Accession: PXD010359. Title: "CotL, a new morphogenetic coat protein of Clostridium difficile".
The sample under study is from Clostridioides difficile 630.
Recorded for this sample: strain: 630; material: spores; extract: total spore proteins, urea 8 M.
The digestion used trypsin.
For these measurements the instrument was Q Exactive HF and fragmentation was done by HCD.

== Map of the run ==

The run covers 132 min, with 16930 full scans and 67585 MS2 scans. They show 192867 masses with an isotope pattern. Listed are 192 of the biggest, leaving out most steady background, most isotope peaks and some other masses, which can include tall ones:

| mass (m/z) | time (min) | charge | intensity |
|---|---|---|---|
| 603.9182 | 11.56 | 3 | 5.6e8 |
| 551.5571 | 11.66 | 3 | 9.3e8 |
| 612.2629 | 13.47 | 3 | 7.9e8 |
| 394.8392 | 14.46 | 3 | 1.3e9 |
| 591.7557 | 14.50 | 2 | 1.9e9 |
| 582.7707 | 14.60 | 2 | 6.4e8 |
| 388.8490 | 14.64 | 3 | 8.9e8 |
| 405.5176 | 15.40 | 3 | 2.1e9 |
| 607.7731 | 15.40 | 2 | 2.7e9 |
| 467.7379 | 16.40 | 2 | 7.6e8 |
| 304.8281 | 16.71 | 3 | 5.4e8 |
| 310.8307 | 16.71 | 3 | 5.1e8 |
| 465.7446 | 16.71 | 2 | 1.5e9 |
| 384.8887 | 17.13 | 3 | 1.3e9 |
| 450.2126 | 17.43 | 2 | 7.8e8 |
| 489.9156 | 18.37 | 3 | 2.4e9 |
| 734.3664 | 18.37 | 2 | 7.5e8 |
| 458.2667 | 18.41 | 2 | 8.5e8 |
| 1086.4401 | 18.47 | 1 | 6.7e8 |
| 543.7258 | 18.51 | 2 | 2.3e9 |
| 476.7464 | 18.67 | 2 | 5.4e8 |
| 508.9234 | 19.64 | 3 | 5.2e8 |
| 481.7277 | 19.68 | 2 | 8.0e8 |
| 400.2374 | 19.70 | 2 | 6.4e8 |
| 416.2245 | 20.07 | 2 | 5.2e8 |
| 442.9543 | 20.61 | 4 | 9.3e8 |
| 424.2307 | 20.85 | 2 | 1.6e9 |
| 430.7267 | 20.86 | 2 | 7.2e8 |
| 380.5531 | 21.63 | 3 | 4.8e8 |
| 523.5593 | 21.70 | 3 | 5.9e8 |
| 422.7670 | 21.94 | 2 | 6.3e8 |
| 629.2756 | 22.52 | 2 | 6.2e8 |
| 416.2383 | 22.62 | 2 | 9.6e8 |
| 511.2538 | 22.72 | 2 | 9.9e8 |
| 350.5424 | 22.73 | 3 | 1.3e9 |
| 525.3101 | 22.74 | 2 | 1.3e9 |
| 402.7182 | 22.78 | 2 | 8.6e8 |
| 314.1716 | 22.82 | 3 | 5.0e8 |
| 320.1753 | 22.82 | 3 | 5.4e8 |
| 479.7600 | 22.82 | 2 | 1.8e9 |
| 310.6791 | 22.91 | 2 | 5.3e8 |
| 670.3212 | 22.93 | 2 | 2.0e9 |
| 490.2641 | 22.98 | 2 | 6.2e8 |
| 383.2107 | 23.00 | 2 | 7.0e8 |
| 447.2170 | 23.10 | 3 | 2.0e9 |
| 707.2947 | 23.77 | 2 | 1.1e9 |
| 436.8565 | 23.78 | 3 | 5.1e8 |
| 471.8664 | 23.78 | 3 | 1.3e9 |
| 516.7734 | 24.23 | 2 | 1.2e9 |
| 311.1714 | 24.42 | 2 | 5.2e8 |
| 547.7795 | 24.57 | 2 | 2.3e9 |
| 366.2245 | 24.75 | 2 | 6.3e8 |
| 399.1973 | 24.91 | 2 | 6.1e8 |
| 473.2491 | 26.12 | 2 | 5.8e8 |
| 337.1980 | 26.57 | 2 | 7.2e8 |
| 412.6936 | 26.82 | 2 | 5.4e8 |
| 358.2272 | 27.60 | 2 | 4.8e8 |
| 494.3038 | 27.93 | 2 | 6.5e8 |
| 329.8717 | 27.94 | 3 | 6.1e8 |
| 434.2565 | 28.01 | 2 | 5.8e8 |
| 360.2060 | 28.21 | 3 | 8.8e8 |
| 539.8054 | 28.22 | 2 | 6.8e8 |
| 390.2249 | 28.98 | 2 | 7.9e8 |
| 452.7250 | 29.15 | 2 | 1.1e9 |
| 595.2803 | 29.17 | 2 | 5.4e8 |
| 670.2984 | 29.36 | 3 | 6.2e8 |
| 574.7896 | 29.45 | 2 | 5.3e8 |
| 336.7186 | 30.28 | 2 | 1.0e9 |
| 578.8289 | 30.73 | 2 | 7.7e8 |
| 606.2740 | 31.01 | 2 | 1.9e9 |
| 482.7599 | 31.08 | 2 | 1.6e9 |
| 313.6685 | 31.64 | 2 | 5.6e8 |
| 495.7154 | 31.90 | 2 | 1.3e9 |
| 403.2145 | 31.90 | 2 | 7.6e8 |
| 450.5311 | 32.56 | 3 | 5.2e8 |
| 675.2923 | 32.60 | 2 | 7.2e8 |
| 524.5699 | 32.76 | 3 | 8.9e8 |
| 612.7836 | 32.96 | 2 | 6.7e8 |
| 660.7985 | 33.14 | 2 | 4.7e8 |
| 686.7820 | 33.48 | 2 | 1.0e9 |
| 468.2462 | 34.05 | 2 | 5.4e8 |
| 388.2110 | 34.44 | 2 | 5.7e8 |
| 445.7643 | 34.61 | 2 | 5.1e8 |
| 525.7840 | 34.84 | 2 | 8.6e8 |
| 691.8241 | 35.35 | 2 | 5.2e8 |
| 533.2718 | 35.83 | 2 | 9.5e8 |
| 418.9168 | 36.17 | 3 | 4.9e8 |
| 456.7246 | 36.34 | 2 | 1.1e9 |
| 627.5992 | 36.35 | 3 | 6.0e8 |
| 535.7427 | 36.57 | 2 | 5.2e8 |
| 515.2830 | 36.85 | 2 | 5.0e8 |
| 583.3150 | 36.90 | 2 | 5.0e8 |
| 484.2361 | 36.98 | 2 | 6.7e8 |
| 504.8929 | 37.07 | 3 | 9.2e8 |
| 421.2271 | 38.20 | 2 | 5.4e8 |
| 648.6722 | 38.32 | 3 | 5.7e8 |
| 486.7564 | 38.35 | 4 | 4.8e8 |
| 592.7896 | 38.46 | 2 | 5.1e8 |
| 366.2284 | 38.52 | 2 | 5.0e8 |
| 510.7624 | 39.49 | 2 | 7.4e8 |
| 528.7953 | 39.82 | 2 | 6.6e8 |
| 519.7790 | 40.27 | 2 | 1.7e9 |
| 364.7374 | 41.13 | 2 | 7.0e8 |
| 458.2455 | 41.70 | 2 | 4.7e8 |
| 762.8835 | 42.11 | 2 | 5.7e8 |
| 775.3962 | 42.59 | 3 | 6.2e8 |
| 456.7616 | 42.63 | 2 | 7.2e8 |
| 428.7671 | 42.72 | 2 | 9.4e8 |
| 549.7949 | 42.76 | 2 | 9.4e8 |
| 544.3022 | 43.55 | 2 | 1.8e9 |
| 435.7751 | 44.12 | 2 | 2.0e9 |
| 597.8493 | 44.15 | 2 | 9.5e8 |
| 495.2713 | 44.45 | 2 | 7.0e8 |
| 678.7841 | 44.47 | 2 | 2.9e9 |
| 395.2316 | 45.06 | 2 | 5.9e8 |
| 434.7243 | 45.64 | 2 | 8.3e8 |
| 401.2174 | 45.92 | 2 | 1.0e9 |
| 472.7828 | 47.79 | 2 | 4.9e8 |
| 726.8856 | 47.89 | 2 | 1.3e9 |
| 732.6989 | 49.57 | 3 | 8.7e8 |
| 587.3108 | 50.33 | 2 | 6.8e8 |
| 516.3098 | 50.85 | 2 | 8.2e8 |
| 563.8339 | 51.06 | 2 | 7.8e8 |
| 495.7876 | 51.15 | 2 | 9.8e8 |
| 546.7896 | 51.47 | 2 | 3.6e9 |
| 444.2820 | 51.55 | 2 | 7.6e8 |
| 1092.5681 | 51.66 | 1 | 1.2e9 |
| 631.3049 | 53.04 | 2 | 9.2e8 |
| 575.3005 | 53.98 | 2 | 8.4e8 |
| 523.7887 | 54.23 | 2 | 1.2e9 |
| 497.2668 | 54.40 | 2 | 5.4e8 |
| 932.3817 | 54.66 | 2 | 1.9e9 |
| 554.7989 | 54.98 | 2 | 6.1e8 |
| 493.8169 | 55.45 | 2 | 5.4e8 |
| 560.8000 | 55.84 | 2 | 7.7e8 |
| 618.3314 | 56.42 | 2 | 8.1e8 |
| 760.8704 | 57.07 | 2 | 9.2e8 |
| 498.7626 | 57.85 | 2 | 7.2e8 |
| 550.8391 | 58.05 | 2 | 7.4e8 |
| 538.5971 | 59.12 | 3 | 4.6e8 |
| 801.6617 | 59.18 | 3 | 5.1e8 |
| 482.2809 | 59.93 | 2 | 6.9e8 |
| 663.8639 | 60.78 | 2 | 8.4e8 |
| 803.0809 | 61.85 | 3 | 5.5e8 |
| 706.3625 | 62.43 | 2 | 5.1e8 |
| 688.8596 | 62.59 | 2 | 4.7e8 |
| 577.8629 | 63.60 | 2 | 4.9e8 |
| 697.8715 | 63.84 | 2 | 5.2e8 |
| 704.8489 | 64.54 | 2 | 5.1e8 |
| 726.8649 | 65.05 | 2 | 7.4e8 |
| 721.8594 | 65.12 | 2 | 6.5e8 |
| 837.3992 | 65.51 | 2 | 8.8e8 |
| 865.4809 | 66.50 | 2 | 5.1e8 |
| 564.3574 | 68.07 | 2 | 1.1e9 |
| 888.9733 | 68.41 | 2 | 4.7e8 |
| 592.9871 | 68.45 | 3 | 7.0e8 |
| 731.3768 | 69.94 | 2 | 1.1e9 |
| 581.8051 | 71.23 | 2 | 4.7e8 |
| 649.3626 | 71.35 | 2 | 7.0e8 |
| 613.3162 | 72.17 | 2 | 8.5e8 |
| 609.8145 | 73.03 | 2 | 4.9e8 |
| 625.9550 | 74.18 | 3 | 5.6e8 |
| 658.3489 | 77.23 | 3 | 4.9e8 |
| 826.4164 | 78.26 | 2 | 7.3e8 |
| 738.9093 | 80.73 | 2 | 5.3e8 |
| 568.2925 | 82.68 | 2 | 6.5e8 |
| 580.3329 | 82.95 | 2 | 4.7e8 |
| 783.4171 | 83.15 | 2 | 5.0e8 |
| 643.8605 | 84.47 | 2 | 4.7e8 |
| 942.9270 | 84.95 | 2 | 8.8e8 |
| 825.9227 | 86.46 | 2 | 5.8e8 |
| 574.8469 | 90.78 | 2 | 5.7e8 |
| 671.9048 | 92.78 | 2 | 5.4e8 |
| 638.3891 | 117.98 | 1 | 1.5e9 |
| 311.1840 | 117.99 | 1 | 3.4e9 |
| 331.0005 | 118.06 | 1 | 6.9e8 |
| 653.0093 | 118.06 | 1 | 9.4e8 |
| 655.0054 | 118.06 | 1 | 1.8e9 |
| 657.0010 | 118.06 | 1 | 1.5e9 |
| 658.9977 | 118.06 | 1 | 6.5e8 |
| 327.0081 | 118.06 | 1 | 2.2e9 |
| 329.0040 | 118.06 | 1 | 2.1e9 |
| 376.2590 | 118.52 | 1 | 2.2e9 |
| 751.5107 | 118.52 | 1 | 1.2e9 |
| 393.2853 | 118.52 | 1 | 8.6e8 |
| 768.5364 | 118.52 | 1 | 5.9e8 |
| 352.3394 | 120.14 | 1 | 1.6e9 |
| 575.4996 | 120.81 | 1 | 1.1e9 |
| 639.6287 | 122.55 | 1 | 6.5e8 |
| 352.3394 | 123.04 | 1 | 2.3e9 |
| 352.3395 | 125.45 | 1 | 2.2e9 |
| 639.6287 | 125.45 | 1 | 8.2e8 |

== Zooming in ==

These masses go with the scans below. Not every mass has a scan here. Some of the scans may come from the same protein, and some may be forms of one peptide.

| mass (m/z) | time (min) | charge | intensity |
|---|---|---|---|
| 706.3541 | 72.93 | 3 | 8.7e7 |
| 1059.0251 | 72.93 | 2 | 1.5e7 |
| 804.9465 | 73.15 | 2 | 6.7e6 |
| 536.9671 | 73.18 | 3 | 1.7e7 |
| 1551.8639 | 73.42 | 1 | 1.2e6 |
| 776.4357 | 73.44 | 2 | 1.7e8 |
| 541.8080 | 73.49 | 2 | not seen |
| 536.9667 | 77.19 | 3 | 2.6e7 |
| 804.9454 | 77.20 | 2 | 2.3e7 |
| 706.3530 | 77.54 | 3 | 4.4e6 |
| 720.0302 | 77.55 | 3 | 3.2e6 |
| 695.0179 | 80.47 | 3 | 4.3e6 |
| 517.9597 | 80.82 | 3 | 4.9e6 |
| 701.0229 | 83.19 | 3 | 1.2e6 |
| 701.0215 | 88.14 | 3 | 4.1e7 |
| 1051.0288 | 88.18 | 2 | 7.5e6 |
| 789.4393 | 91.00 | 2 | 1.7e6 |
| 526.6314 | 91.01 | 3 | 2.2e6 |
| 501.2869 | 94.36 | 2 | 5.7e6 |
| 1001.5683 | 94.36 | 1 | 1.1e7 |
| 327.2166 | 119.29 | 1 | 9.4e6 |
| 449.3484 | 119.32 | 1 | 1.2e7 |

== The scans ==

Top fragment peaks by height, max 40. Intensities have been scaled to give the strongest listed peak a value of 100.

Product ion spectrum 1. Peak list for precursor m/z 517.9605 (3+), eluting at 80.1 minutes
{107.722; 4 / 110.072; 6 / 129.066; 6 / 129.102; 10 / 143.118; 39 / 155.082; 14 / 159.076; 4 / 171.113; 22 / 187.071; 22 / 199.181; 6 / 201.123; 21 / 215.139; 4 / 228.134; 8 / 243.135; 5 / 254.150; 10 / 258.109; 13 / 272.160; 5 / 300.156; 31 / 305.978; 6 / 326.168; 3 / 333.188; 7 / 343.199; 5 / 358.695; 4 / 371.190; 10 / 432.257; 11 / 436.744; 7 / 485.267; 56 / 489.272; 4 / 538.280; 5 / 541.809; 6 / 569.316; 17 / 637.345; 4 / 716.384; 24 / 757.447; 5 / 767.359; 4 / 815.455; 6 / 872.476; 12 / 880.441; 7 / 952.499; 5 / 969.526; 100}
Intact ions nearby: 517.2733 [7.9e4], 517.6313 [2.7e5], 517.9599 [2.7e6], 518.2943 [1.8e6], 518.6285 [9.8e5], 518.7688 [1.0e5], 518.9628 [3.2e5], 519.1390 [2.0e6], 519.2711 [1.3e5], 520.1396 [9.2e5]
Top hit: VAGELLPGVFHVSAR - 0.99
Source protein: Pyruvate:ferredoxin oxidoreductase (pfo, Q183B6)
Fragment assignments:
| m/z | ion |
|---|---|
| 969.53 | y9+ |
| 485.27 | y9++ |
| 143.12 | a2+ |
| 300.16 | int(GEL) |
| 716.38 | y6+ |
| 187.07 | int(GE) |
| 171.11 | b2+ |
| 569.32 | y5+ |
| 155.08 | int(PG) |
| 258.11 | int(AGE) |
| 872.48 | y8+ |
| 432.26 | y4+ |
| 254.15 | int(PGV) |
| 371.19 | int(AGEL) |
| 228.13 | b3+ |
| 436.74 | y8++ |
| 333.19 | y3+ |
| 110.07 | immonium H |
| 129.07 | int(AG) |
| 815.46 | y7+ |
| 541.81 | y10++ |
| 538.28 | int(PGVFH) |
| 243.14 | int(EL) |
| 952.50 | y9-NH3+ |
| 637.35 | int(PGVFHV) |
| 159.08 | int(SA) |
| 358.70 | y6++ |
| 215.14 | int(EL-CO) |

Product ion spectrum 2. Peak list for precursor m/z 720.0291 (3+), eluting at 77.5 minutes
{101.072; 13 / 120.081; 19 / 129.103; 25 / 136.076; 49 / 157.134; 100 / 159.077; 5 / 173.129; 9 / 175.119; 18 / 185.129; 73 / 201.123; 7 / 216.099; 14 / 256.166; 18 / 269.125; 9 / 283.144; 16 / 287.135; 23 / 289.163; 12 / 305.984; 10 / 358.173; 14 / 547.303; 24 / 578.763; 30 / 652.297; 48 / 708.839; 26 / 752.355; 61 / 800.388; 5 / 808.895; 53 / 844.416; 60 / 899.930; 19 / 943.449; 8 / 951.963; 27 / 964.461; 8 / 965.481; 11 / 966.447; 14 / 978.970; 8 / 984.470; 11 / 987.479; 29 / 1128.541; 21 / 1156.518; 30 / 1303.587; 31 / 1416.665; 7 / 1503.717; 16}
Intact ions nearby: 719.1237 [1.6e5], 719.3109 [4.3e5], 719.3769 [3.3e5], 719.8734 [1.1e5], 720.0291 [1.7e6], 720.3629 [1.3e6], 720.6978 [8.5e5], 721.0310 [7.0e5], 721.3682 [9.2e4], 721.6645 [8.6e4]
Top hit: ALASQALSIFGDH(cam)QDVMAAR - 0.65; else ALASQALSIFGDHQD(cam)VMAAR - 0.05
Localization is not certain.
Source protein: Pyruvate:ferredoxin oxidoreductase (pfo, Q183B6), if the peptide is right
Fragment assignments for the first candidate:
| m/z | ion |
|---|---|
| 157.13 | a2+ |
| 185.13 | b2+ |
| 752.36 | y13++ |
| 844.42 | y15++ |
| 808.90 | y14++ |
| 652.30 | y11++ |
| 1303.59 | y11+ |
| 1156.52 | y10+ |
| 578.76 | y10++ |
| 987.48 | y18++ |
| 951.96 | y17++ |
| 708.84 | y12++ |
| 547.30 | y5+ |
| 287.14 | int(ASQ) |
| 899.93 | y16-NH3++ |
| 120.08 | immonium F |
| 175.12 | y1+ |
| 256.17 | b3+ |
| 216.10 | int(SQ) |
| 358.17 | int(ASQA) |
| 101.07 | immonium Q |
| 984.47 | y8+ |
| 269.13 | int(ASQ-H2O) |
| 173.13 | int(LS-CO) |
| 978.97 | y18-NH3++ |
| 943.45 | y17-NH3++ |
| 1416.67 | y12+ |
| 201.12 | int(LS) |
| 159.08 | int(AS) |
| 800.39 | y14-NH3++ |

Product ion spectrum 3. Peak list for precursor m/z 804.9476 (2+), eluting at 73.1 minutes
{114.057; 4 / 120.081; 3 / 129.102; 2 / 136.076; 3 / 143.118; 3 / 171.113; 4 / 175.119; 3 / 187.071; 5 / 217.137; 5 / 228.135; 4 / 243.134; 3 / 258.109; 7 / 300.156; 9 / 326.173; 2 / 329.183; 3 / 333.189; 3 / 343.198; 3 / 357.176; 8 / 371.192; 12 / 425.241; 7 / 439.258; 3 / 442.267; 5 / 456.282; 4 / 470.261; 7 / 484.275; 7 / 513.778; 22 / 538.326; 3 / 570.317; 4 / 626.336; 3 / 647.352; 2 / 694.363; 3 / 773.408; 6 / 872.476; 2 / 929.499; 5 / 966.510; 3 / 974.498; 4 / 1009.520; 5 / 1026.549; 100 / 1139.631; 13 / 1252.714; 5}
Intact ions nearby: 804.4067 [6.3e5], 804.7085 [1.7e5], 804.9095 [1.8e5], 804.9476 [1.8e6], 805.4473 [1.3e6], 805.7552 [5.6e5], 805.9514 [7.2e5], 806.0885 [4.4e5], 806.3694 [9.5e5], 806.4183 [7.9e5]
Relative to scan 1, the neutral mass is about 57.02 Da heavier. The peaks in common include scan 1's b2+, b3+ and y3+. Moved by the same mass: that scan's y5+ to 626.34, y6+ to 773.41, y7+ to 872.48, y8+ to 929.50, y9+ to 1026.55.
Top hit: VAGELLPGVFH(cam)VSAR - 0.75
Source protein: Pyruvate:ferredoxin oxidoreductase (pfo, Q183B6), if the peptide is right
Fragment assignments:
| m/z | ion |
|---|---|
| 1026.55 | y9+ |
| 513.78 | y9++ |
| 1139.63 | y10+ |
| 371.19 | int(AGEL) |
| 300.16 | int(GEL) |
| 357.18 | b4+ |
| 258.11 | int(AGE) |
| 470.26 | b5+ |
| 773.41 | y6+ |
| 442.27 | a5+ |
| 1009.52 | y9-NH3+ |
| 1252.71 | y11+ |
| 929.50 | y8+ |
| 187.07 | int(GE) |
| 570.32 | y10++ |
| 171.11 | b2+ |
| 228.14 | b3+ |
| 120.08 | immonium F |
| 143.12 | a2+ |
| 243.13 | int(EL) |
| 333.19 | y3+ |
| 626.34 | y5+ |
| 694.36 | int(PGVFH(cam)V) |
| 175.12 | y1+ |
| 329.18 | a4+ |
| 872.48 | y7+ |

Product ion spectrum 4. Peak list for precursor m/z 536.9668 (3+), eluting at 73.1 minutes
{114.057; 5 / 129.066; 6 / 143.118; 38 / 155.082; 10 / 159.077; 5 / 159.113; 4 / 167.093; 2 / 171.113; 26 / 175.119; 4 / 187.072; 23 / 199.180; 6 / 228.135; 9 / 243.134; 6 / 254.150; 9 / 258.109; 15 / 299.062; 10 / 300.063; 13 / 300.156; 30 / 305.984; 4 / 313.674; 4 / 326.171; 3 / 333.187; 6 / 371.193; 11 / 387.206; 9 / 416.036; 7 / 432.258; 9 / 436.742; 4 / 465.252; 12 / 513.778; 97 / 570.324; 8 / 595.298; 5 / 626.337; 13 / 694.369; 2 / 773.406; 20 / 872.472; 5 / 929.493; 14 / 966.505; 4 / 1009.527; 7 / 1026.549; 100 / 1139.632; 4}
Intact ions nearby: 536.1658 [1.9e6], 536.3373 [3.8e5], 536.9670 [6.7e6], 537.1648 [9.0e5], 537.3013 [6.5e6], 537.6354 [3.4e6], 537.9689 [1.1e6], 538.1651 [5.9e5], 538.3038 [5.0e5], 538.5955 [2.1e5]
Against scan 1, the neutral mass is about 57.02 Da heavier. The peaks in common include that scan's b2+, b3+, y3+ and y4+. Moved by the same mass, divided by the ion's charge: scan 1's y5+ to 626.34, y6+ to 773.41, y6++ to 387.21, y7+ to 872.47, y8+ to 929.49.
Top hit: VAGELLPGVFH(cam)VSAR - 0.90
Source protein: Pyruvate:ferredoxin oxidoreductase (pfo, Q183B6)
Fragment assignments:
| m/z | ion |
|---|---|
| 1026.55 | y9+ |
| 513.78 | y9++ |
| 143.12 | a2+ |
| 300.16 | int(GEL) |
| 171.11 | b2+ |
| 187.07 | int(GE) |
| 773.41 | y6+ |
| 258.11 | int(AGE) |
| 929.49 | y8+ |
| 626.34 | y5+ |
| 465.25 | y8++ |
| 371.19 | int(AGEL) |
| 155.08 | int(PG) |
| 228.14 | b3+ |
| 254.15 | int(PGV) |
| 432.26 | y4+ |
| 387.21 | y6++ |
| 570.32 | y10++ |
| 1009.53 | y9-NH3+ |
| 333.19 | y3+ |
| 129.07 | int(AG) |
| 243.13 | int(EL) |
| 872.47 | y7+ |
| 159.08 | int(SA) |
| 595.30 | int(PGVFH(cam)) |
| 313.67 | y5++ |
| 436.74 | y7++ |
| 175.12 | y1+ |
| 1139.63 | y10+ |
| 694.37 | int(PGVFH(cam)V) |

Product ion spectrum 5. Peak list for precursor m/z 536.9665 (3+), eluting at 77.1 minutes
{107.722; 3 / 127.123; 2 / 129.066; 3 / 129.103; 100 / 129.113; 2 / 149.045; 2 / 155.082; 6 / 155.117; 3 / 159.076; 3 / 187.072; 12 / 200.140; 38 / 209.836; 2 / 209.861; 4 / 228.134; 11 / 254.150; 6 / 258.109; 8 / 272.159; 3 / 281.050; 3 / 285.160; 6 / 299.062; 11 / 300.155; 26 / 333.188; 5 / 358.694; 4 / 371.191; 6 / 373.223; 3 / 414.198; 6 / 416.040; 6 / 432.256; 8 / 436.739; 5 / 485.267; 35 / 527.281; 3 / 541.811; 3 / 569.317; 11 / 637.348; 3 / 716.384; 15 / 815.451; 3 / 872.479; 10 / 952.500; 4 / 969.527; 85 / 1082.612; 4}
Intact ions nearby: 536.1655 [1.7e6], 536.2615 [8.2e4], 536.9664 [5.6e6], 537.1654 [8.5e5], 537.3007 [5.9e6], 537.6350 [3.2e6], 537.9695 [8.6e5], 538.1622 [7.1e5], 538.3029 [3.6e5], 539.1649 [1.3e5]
Compared with scan 1, the neutral mass is about 57.02 Da heavier. Recurring here: scan 1's y6+, y6++, y7+, y8+, y8++, y9+, y9++ and y10++. Shifted by that mass: that scan's b2+ to 228.13, b3+ to 285.16.
Top hit: (cam)-VAGELLPGVFHVSAR - 0.65; else VAGE(cam)LLPGVFHVSAR - 0.05
Localization is not certain.
Source protein: Pyruvate:ferredoxin oxidoreductase (pfo, Q183B6), if the peptide is right
Fragment assignments for the first candidate:
| m/z | ion |
|---|---|
| 129.10 | a1+ |
| 969.53 | y9+ |
| 200.14 | a2+ |
| 485.27 | y9++ |
| 300.16 | int(GEL) |
| 716.38 | y6+ |
| 187.07 | int(GE) |
| 228.13 | b2+ |
| 569.32 | y5+ |
| 872.48 | y8+ |
| 258.11 | int(AGE) |
| 432.26 | y4+ |
| 371.19 | int(AGEL) |
| 414.20 | b4+ |
| 285.16 | b3+ |
| 254.15 | int(PGV) |
| 155.08 | int(PG) |
| 436.74 | y8++ |
| 333.19 | y3+ |
| 952.50 | y9-NH3+ |
| 1082.61 | y10+ |
| 358.69 | y6++ |
| 637.35 | int(PGVFHV) |
| 159.08 | int(SA) |
| 129.07 | int(AG) |
| 815.45 | y7+ |
| 527.28 | b5+ |
| 541.81 | y10++ |
| 129.11 | immonium R |

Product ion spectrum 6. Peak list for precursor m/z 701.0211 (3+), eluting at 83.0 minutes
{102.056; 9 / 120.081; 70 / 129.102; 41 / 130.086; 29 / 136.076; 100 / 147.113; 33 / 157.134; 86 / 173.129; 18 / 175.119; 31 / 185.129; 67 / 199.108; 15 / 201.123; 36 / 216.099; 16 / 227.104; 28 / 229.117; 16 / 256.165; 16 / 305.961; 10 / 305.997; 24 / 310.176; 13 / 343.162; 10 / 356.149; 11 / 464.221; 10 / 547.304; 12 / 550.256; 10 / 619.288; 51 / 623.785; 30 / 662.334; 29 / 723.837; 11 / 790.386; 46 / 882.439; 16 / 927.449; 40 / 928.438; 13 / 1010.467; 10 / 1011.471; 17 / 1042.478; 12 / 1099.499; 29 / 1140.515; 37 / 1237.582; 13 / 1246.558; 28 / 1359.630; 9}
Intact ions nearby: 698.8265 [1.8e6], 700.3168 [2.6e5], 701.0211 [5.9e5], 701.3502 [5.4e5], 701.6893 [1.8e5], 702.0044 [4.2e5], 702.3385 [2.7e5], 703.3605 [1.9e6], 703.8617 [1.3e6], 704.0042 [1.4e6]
Top hit: ALASQALSIFGDHQDVMAAR - 0.99
Source protein: Pyruvate:ferredoxin oxidoreductase (pfo, Q183B6)
Fragment assignments:
| m/z | ion |
|---|---|
| 157.13 | a2+ |
| 120.08 | immonium F |
| 185.13 | b2+ |
| 790.39 | y7+ |
| 927.45 | y8+ |
| 201.12 | int(LS) |
| 175.12 | y1+ |
| 623.79 | y11++ |
| 1099.50 | y10+ |
| 662.33 | y6+ |
| 1246.56 | y11+ |
| 173.13 | int(LS-CO) |
| 216.10 | int(SQ) |
| 256.17 | b3+ |
| 928.44 | b18++ |
| 1042.48 | y9+ |
| 547.30 | y5+ |
| 723.84 | y13++ |
| 464.22 | y8++ |
| 550.26 | y10++ |
| 343.16 | int(QDV) |
| 1359.63 | y12+ |

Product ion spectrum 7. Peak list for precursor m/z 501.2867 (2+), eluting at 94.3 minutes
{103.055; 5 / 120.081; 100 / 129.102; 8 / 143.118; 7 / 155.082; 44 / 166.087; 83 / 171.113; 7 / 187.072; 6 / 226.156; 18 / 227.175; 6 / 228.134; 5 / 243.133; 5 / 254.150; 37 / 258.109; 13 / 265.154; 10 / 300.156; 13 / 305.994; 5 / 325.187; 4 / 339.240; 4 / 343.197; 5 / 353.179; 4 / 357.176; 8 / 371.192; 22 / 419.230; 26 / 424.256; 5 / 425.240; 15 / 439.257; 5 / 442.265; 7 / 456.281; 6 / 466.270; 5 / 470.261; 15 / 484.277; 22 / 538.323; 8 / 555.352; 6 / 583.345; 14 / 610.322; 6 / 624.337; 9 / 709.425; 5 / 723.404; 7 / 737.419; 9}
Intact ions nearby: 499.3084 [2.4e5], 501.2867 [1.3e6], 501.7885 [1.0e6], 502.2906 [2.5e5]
Against scan 1, this peptide measures about 550.30 Da lighter. Recurring here: scan 1's b2+ and b3+. Shifted by that mass: that scan's y6+ to 166.09 (y1+ here), y7+ to 265.15 (y2+ here), y9+ to 419.23 (y4+ here).
Top hit: VAGELLPGVF - 0.99
Source protein: Pyruvate:ferredoxin oxidoreductase (pfo, Q183B6)
Fragment assignments:
| m/z | ion |
|---|---|
| 120.08 | immonium F |
| 166.09 | y1+ |
| 155.08 | int(PG) |
| 254.15 | int(PGV) |
| 419.23 | y4+ |
| 371.19 | int(AGEL) |
| 470.26 | b5+ |
| 583.35 | b6+ |
| 258.11 | int(AGE) |
| 300.16 | int(GEL) |
| 265.15 | y2+ |
| 737.42 | b8+ |
| 357.18 | b4+ |
| 171.11 | b2+ |
| 143.12 | a2+ |
| 442.27 | a5+ |
| 555.35 | a6+ |
| 227.18 | int(LL) |
| 187.07 | int(GE) |
| 243.13 | int(EL) |
| 709.43 | a8+ |
| 228.13 | b3+ |

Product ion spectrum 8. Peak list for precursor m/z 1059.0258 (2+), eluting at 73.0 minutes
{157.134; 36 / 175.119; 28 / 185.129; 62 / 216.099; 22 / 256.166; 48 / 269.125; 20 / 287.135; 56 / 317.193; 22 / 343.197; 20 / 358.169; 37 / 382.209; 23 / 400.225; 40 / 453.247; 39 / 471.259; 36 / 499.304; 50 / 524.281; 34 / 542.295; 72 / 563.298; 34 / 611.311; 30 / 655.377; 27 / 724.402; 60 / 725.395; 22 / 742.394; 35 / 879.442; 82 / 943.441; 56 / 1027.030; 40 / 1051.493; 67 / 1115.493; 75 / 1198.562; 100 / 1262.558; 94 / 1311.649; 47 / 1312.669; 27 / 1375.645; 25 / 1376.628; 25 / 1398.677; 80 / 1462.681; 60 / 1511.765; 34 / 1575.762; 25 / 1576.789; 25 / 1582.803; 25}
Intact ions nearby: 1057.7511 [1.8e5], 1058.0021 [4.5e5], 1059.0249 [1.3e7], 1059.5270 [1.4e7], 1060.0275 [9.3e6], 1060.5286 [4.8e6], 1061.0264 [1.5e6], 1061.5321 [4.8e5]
Against scan 6, the neutral mass is about 16.00 Da heavier. The peaks in common include that scan's b2+, b3+ and y1+. Moved by the same mass: scan 6's y5+ to 563.30, y8+ to 943.44, y10+ to 1115.49, y11+ to 1262.56, y12+ to 1375.65.
Top hit: ALASQALSIFGDHQDVM(ox)AAR - 0.99
Source protein: Pyruvate:ferredoxin oxidoreductase (pfo, Q183B6)
Fragment assignments:
| m/z | ion |
|---|---|
| 1198.56 | y11-CH4SO+ |
| 1262.56 | y11+ |
| 879.44 | y8-CH4SO+ |
| 1398.68 | y13-CH4SO+ |
| 1115.49 | y10+ |
| 542.30 | b6+ |
| 1051.49 | y10-CH4SO+ |
| 185.13 | b2+ |
| 1462.68 | y13+ |
| 724.40 | b8-H2O+ |
| 287.14 | int(ASQ) |
| 943.44 | y8+ |
| 256.17 | b3+ |
| 1311.65 | y12-CH4SO+ |
| 1027.03 | precursor-CH4SO++ |
| 453.25 | b5-H2O+ |
| 471.26 | b5+ |
| 157.13 | a2+ |
| 1511.77 | y14-CH4SO+ |
| 563.30 | y5+ |
| 524.28 | b6-H2O+ |
| 175.12 | y1+ |
| 655.38 | b7+ |
| 1575.76 | y14+ |
| 1375.65 | y12+ |
| 1582.80 | y15-CH4SO+ |
| 216.10 | int(SQ) |
| 317.19 | y3+ |
| 269.13 | int(ASQ-H2O) |
| 343.20 | b4+ |

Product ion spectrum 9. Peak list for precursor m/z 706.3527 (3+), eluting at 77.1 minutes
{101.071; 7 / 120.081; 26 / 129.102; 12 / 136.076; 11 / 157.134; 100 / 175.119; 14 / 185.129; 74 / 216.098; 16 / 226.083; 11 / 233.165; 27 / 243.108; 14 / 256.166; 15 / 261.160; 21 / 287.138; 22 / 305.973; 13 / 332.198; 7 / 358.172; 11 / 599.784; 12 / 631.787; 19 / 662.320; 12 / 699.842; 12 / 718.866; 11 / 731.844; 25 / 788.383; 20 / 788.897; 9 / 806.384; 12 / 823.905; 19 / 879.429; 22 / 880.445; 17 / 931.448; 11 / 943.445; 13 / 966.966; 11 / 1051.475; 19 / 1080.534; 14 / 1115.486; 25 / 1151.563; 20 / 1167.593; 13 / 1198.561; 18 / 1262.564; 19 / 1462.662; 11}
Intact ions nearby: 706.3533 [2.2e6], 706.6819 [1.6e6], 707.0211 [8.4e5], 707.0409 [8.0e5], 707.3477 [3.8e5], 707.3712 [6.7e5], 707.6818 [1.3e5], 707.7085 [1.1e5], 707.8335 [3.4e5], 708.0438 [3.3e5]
The same neutral mass as scan 8, in a different charge state, but 4 min later. The peaks in common include that scan's b2+, b3+, y1+, y8+, y10+, y11+ and y13+.
Top hit: ALASQALSIFGDHQDVM(ox)AAR - 0.99
Source protein: Pyruvate:ferredoxin oxidoreductase (pfo, Q183B6)
Fragment assignments:
| m/z | ion |
|---|---|
| 157.13 | a2+ |
| 185.13 | b2+ |
| 233.17 | int(IF-CO) |
| 120.08 | immonium F |
| 731.84 | y13++ |
| 1115.49 | y10+ |
| 879.43 | y16-NH3++ |
| 287.14 | int(ASQ) |
| 261.16 | int(IF) |
| 788.38 | y14++ |
| 1262.56 | y11+ |
| 823.91 | y15++ |
| 631.79 | y11++ |
| 1198.56 | y11-CH4SO+ |
| 216.10 | int(SQ) |
| 256.17 | b3+ |
| 175.12 | y1+ |
| 943.45 | y8+ |
| 699.84 | y13-CH4SO++ |
| 599.78 | y11-CH4SO++ |
| 806.38 | y7+ |
| 931.45 | y17++ |
| 358.17 | int(ASQA) |
| 1462.66 | y13+ |
| 966.97 | y18++ |
| 101.07 | immonium Q |

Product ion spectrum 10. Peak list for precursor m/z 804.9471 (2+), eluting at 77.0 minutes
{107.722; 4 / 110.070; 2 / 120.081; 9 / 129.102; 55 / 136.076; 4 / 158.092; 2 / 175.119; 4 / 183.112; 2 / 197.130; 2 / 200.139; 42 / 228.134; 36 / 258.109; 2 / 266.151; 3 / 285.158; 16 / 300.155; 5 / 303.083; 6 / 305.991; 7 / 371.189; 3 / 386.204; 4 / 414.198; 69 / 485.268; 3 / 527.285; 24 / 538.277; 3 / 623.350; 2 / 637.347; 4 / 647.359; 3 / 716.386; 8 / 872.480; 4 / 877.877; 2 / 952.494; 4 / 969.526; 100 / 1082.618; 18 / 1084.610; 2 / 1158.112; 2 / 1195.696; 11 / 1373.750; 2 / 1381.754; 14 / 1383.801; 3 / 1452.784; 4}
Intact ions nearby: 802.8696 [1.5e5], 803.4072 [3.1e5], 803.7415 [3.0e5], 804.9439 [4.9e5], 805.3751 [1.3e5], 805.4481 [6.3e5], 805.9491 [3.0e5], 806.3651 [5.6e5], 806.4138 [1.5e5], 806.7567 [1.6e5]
Compared with scan 1, the neutral mass is about 57.02 Da heavier. Recurring here: that scan's y6+, y8+, y9+ and y9++. Shifted by that mass: scan 1's b2+ to 228.13, b3+ to 285.16.
Top hit: (cam)-VAGELLPGVFHVSAR - 0.85
Source protein: Pyruvate:ferredoxin oxidoreductase (pfo, Q183B6)
Fragment assignments:
| m/z | ion |
|---|---|
| 969.53 | y9+ |
| 414.20 | b4+ |
| 129.10 | a1+ |
| 200.14 | a2+ |
| 228.13 | b2+ |
| 527.29 | b5+ |
| 1082.62 | y10+ |
| 285.16 | b3+ |
| 1381.75 | y13+ |
| 1195.70 | y11+ |
| 120.08 | immonium F |
| 716.39 | y6+ |
| 300.16 | int(GEL) |
| 872.48 | y8+ |
| 386.20 | a4+ |
| 952.49 | y9-NH3+ |
| 1452.78 | y14+ |
| 175.12 | y1+ |
| 637.35 | int(PGVFHV) |
| 485.27 | y9++ |
| 538.28 | int(PGVFH) |
| 258.11 | int(AGE) |
| 110.07 | immonium H |
| 158.09 | y1-NH3+ |

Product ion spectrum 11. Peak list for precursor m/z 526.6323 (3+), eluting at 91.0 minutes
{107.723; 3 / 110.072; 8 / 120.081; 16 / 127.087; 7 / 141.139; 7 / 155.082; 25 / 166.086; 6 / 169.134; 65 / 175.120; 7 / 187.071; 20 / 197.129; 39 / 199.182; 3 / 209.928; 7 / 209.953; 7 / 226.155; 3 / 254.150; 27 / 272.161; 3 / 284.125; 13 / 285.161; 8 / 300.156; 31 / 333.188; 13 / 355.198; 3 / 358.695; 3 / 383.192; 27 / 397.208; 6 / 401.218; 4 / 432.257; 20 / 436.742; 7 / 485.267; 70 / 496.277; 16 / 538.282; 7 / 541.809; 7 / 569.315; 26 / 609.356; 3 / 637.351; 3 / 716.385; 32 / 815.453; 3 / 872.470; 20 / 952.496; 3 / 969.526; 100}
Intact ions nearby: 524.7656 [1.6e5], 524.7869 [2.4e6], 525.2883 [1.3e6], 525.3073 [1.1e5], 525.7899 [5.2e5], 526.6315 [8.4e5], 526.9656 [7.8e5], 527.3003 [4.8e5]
Against scan 1, the neutral mass is about 26.02 Da heavier. Shared peaks include that scan's y6+, y6++, y7+, y8+, y8++, y9+, y9++ and y10++. Moved by the same mass: that scan's b2+ to 197.13, b3+ to 254.15.
Top hit: (+26)-VAGELLPGVFHVSAR - 0.90
Source protein: Pyruvate:ferredoxin oxidoreductase (pfo, Q183B6)
Fragment assignments:
| m/z | ion |
|---|---|
| 969.53 | y9+ |
| 485.27 | y9++ |
| 169.13 | a2+ |
| 197.13 | b2+ |
| 716.39 | y6+ |
| 300.16 | int(GEL) |
| 254.15 | b3+ |
| 383.19 | b4+ |
| 569.32 | y5+ |
| 155.08 | int(PG) |
| 872.47 | y8+ |
| 432.26 | y4+ |
| 187.07 | int(GE) |
| 496.28 | b5+ |
| 120.08 | immonium F |
| 333.19 | y3+ |
| 110.07 | immonium H |
| 285.16 | y5++ |
| 541.81 | y10++ |
| 127.09 | int(PG-CO) |
| 436.74 | y8++ |
| 175.12 | y1+ |
| 401.22 | int(PGVF) |
| 355.20 | a4+ |
| 358.70 | y6++ |
| 609.36 | b6+ |
| 815.45 | y7+ |
| 226.16 | a3+ |
| 952.50 | y9-NH3+ |

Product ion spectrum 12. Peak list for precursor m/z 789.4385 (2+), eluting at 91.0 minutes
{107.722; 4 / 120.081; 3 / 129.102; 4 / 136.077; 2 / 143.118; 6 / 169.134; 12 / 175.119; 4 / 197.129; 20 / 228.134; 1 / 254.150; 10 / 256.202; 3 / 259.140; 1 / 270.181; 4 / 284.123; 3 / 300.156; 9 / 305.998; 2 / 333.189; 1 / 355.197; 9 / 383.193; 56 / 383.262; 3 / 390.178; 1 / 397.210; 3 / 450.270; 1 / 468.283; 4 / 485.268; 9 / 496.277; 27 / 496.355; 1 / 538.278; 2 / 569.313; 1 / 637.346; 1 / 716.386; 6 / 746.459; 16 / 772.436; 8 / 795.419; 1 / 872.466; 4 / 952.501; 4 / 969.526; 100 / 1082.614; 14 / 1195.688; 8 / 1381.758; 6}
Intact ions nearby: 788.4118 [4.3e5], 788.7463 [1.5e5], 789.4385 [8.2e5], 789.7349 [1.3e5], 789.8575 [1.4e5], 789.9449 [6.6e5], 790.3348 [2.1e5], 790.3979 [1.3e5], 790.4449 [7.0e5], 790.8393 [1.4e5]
Same neutral mass as scan 11, in a different charge state and at about the same time. The peaks in common include scan 11's b5+, y1+, y3+, y5+, y6+, y8+, y9+ and y9++.
Top hit: (+26)-VAGELLPGVFHVSAR - 0.90
Source protein: Pyruvate:ferredoxin oxidoreductase (pfo, Q183B6)
Fragment assignments:
| m/z | ion |
|---|---|
| 969.53 | y9+ |
| 383.19 | b4+ |
| 496.28 | b5+ |
| 197.13 | b2+ |
| 1082.61 | y10+ |
| 169.13 | a2+ |
| 254.15 | b3+ |
| 355.20 | a4+ |
| 300.16 | int(GEL) |
| 485.27 | y9++ |
| 1195.69 | y11+ |
| 1381.76 | y13+ |
| 716.39 | y6+ |
| 872.47 | y8+ |
| 175.12 | y1+ |
| 468.28 | a5+ |
| 952.50 | y9-NH3+ |
| 120.08 | immonium F |
| 538.28 | int(PGVFH) |
| 569.31 | y5+ |
| 637.35 | int(PGVFHV) |
| 333.19 | y3+ |

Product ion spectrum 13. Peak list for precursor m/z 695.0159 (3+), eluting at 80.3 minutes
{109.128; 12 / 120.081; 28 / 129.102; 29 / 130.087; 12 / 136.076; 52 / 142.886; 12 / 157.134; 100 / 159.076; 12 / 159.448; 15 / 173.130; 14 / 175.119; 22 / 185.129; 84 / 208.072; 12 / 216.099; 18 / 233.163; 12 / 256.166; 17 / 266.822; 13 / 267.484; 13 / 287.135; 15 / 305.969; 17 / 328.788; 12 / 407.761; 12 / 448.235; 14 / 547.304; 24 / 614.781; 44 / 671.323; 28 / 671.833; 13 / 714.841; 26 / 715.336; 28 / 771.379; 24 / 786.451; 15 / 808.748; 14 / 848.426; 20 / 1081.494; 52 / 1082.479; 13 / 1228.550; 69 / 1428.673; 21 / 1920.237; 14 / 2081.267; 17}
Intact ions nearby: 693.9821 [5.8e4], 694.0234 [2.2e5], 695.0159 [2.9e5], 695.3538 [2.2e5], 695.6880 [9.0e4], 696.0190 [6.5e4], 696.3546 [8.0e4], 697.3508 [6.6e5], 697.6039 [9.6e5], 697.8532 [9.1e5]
Top hit: ALASQALSIFGD(-h2o)HQDVMAAR - 0.45; else ALASQALSIFGDHQD(-h2o)VMAAR - 0.40
Localization is not certain.
Source protein: Pyruvate:ferredoxin oxidoreductase (pfo, Q183B6)
Fragment assignments for the first candidate:
| m/z | ion |
|---|---|
| 157.13 | a2+ |
| 185.13 | b2+ |
| 1228.55 | y11+ |
| 1081.49 | y10+ |
| 614.78 | y11++ |
| 671.32 | y12++ |
| 715.34 | y13++ 13C |
| 120.08 | immonium F |
| 714.84 | y13++ |
| 547.30 | y5+ |
| 771.38 | y14++ |
| 175.12 | y1+ |
| 1428.67 | y13+ |
| 216.10 | int(SQ) |
| 256.17 | b3+ |
| 287.14 | int(ASQ) |
| 448.24 | y4+ |
| 159.08 | int(AS) |

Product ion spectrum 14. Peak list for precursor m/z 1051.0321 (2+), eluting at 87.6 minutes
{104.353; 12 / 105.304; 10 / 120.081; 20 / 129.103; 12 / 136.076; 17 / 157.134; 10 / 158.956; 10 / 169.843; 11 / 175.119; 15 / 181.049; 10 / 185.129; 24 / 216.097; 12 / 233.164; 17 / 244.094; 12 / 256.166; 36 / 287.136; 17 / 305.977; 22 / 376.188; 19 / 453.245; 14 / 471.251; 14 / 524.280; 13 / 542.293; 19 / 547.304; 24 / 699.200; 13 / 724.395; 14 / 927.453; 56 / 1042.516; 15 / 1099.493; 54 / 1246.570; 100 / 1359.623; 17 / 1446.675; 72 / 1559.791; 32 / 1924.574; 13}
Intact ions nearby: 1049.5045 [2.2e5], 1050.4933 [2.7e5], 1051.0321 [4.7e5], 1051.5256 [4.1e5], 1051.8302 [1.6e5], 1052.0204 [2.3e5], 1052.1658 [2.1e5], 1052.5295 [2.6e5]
The same neutral mass as scan 6, in a different charge state, but 5 min later. Shared peaks include that scan's b2+, b3+, y1+, y5+, y8+, y10+, y11+ and y12+.
Top hit: ALASQALSIFGDHQDVMAAR - 0.99
Source protein: Pyruvate:ferredoxin oxidoreductase (pfo, Q183B6)
Fragment assignments:
| m/z | ion |
|---|---|
| 1246.57 | y11+ |
| 1446.68 | y13+ |
| 927.45 | y8+ |
| 1099.49 | y10+ |
| 256.17 | b3+ |
| 1559.79 | y14+ |
| 547.30 | y5+ |
| 185.13 | b2+ |
| 120.08 | immonium F |
| 542.29 | b6+ |
| 1359.62 | y12+ |
| 287.14 | int(ASQ) |
| 1042.52 | precursor-NH3++ |
| 175.12 | y1+ |
| 724.40 | b8-H2O+ |
| 453.25 | b5-H2O+ |
| 471.25 | b5+ |
| 524.28 | b6-H2O+ |
| 244.09 | int(QD) |
| 216.10 | int(SQ) |
| 157.13 | a2+ |

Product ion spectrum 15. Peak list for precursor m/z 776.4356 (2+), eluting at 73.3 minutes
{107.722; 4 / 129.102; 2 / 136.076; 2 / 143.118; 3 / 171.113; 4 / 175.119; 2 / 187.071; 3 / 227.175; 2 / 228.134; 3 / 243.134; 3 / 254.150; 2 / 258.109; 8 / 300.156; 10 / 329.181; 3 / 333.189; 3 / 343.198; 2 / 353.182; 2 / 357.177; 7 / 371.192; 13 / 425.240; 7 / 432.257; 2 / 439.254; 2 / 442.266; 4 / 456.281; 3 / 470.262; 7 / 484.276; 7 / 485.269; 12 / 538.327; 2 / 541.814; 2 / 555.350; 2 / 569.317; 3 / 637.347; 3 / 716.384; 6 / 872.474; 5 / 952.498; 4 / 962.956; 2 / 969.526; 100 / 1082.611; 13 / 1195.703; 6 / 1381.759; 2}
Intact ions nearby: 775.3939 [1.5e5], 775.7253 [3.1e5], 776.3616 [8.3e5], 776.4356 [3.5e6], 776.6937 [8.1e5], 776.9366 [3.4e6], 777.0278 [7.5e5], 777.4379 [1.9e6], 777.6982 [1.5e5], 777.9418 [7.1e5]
Same neutral mass as scan 1, at another charge, but 7 min earlier. Shared peaks include scan 1's y3+, y4+, y5+, y6+, y8+, y9+, y9++ and y10++.
Top hit: VAGELLPGVFHVSAR - 0.99
Source protein: Pyruvate:ferredoxin oxidoreductase (pfo, Q183B6)
Fragment assignments:
| m/z | ion |
|---|---|
| 969.53 | y9+ |
| 1082.61 | y10+ |
| 371.19 | int(AGEL) |
| 485.27 | y9++ |
| 300.16 | int(GEL) |
| 258.11 | int(AGE) |
| 357.18 | b4+ |
| 470.26 | b5+ |
| 1195.70 | y11+ |
| 716.38 | y6+ |
| 872.47 | y8+ |
| 952.50 | y9-NH3+ |
| 171.11 | b2+ |
| 442.27 | a5+ |
| 187.07 | int(GE) |
| 637.35 | int(PGVFHV) |
| 228.13 | b3+ |
| 333.19 | y3+ |
| 569.32 | y5+ |
| 143.12 | a2+ |
| 329.18 | a4+ |
| 243.13 | int(EL) |
| 175.12 | y1+ |
| 227.18 | int(LL) |
| 432.26 | y4+ |
| 1381.76 | y13+ |
| 541.81 | y10++ |
| 254.15 | int(PGV) |

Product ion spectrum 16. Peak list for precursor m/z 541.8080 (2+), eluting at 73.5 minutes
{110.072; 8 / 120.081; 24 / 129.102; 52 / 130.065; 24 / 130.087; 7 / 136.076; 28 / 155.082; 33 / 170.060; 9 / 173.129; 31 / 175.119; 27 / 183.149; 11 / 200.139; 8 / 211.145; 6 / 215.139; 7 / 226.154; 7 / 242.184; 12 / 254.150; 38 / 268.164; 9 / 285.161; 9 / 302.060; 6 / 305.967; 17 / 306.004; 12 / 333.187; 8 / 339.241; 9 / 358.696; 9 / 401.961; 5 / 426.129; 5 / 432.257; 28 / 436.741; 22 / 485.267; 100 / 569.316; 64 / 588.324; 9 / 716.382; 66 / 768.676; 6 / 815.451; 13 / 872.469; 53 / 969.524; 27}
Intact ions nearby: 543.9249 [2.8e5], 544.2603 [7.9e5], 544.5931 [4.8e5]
Compared with scan 15, the neutral mass is about 469.26 Da lighter. Shared peaks include scan 15's y1+, y3+, y4+, y5+, y6+, y8+, y9+ and y9++.
Top hit: LPGVFHVSAR - 0.99
Source protein: Pyruvate:ferredoxin oxidoreductase (pfo, Q183B6)
Fragment assignments:
| m/z | ion |
|---|---|
| 485.27 | y9++ |
| 716.38 | y6+ |
| 569.32 | y5+ |
| 872.47 | y8+ |
| 254.15 | int(PGV) |
| 155.08 | int(PG) |
| 432.26 | y4+ |
| 175.12 | y1+ |
| 969.52 | y9+ |
| 120.08 | immonium F |
| 436.74 | y8++ |
| 815.45 | y7+ |
| 183.15 | a2+ |
| 358.70 | y6++ |
| 268.16 | b3+ |
| 285.16 | y5++ |
| 333.19 | y3+ |
| 110.07 | immonium H |
| 211.15 | b2+ |

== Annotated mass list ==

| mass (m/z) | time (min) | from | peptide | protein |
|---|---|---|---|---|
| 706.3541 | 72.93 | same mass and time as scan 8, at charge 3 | ALASQALSIFGDHQDVM(ox)AAR | pfo |
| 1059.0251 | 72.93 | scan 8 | ALASQALSIFGDHQDVM(ox)AAR | pfo |
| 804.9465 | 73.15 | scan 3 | VAGELLPGVFH(cam)VSAR (uncertain) | pfo, if the peptide is right |
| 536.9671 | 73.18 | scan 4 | VAGELLPGVFH(cam)VSAR | pfo |
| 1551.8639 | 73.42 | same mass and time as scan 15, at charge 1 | VAGELLPGVFHVSAR | pfo |
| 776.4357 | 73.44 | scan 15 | VAGELLPGVFHVSAR | pfo |
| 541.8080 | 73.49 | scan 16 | LPGVFHVSAR | pfo |
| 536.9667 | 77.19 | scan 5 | (cam)-VAGELLPGVFHVSAR (uncertain) | pfo, if the peptide is right |
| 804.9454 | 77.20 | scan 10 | (cam)-VAGELLPGVFHVSAR | pfo |
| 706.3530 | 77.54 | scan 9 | ALASQALSIFGDHQDVM(ox)AAR | pfo |
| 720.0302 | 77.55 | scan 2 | ALASQALSIFGDH(cam)QDVMAAR (uncertain) | pfo, if the peptide is right |
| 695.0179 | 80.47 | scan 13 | ALASQALSIFGD(-h2o)HQDVMAAR (site uncertain) | pfo |
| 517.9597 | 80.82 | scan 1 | VAGELLPGVFHVSAR | pfo |
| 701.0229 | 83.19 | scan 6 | ALASQALSIFGDHQDVMAAR | pfo |
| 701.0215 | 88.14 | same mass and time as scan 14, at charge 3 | ALASQALSIFGDHQDVMAAR | pfo |
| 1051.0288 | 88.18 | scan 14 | ALASQALSIFGDHQDVMAAR | pfo |
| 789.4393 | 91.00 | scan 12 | (+26)-VAGELLPGVFHVSAR | pfo |
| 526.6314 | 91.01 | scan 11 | (+26)-VAGELLPGVFHVSAR | pfo |
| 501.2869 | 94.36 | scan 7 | VAGELLPGVF | pfo |
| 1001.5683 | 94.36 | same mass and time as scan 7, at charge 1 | VAGELLPGVF | pfo |
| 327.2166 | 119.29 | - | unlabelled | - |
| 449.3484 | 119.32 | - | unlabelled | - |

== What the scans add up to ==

- Scans 1, 4, 6, 7, 8, 9, 10, 11, 12, 13, 14, 15 and 16: 4 peptides of Pyruvate:ferredoxin oxidoreductase (pfo, Q183B6). These scans cover residues 100-134 of its 1179 residues. Scans 2, 3 and 5 may belong here too.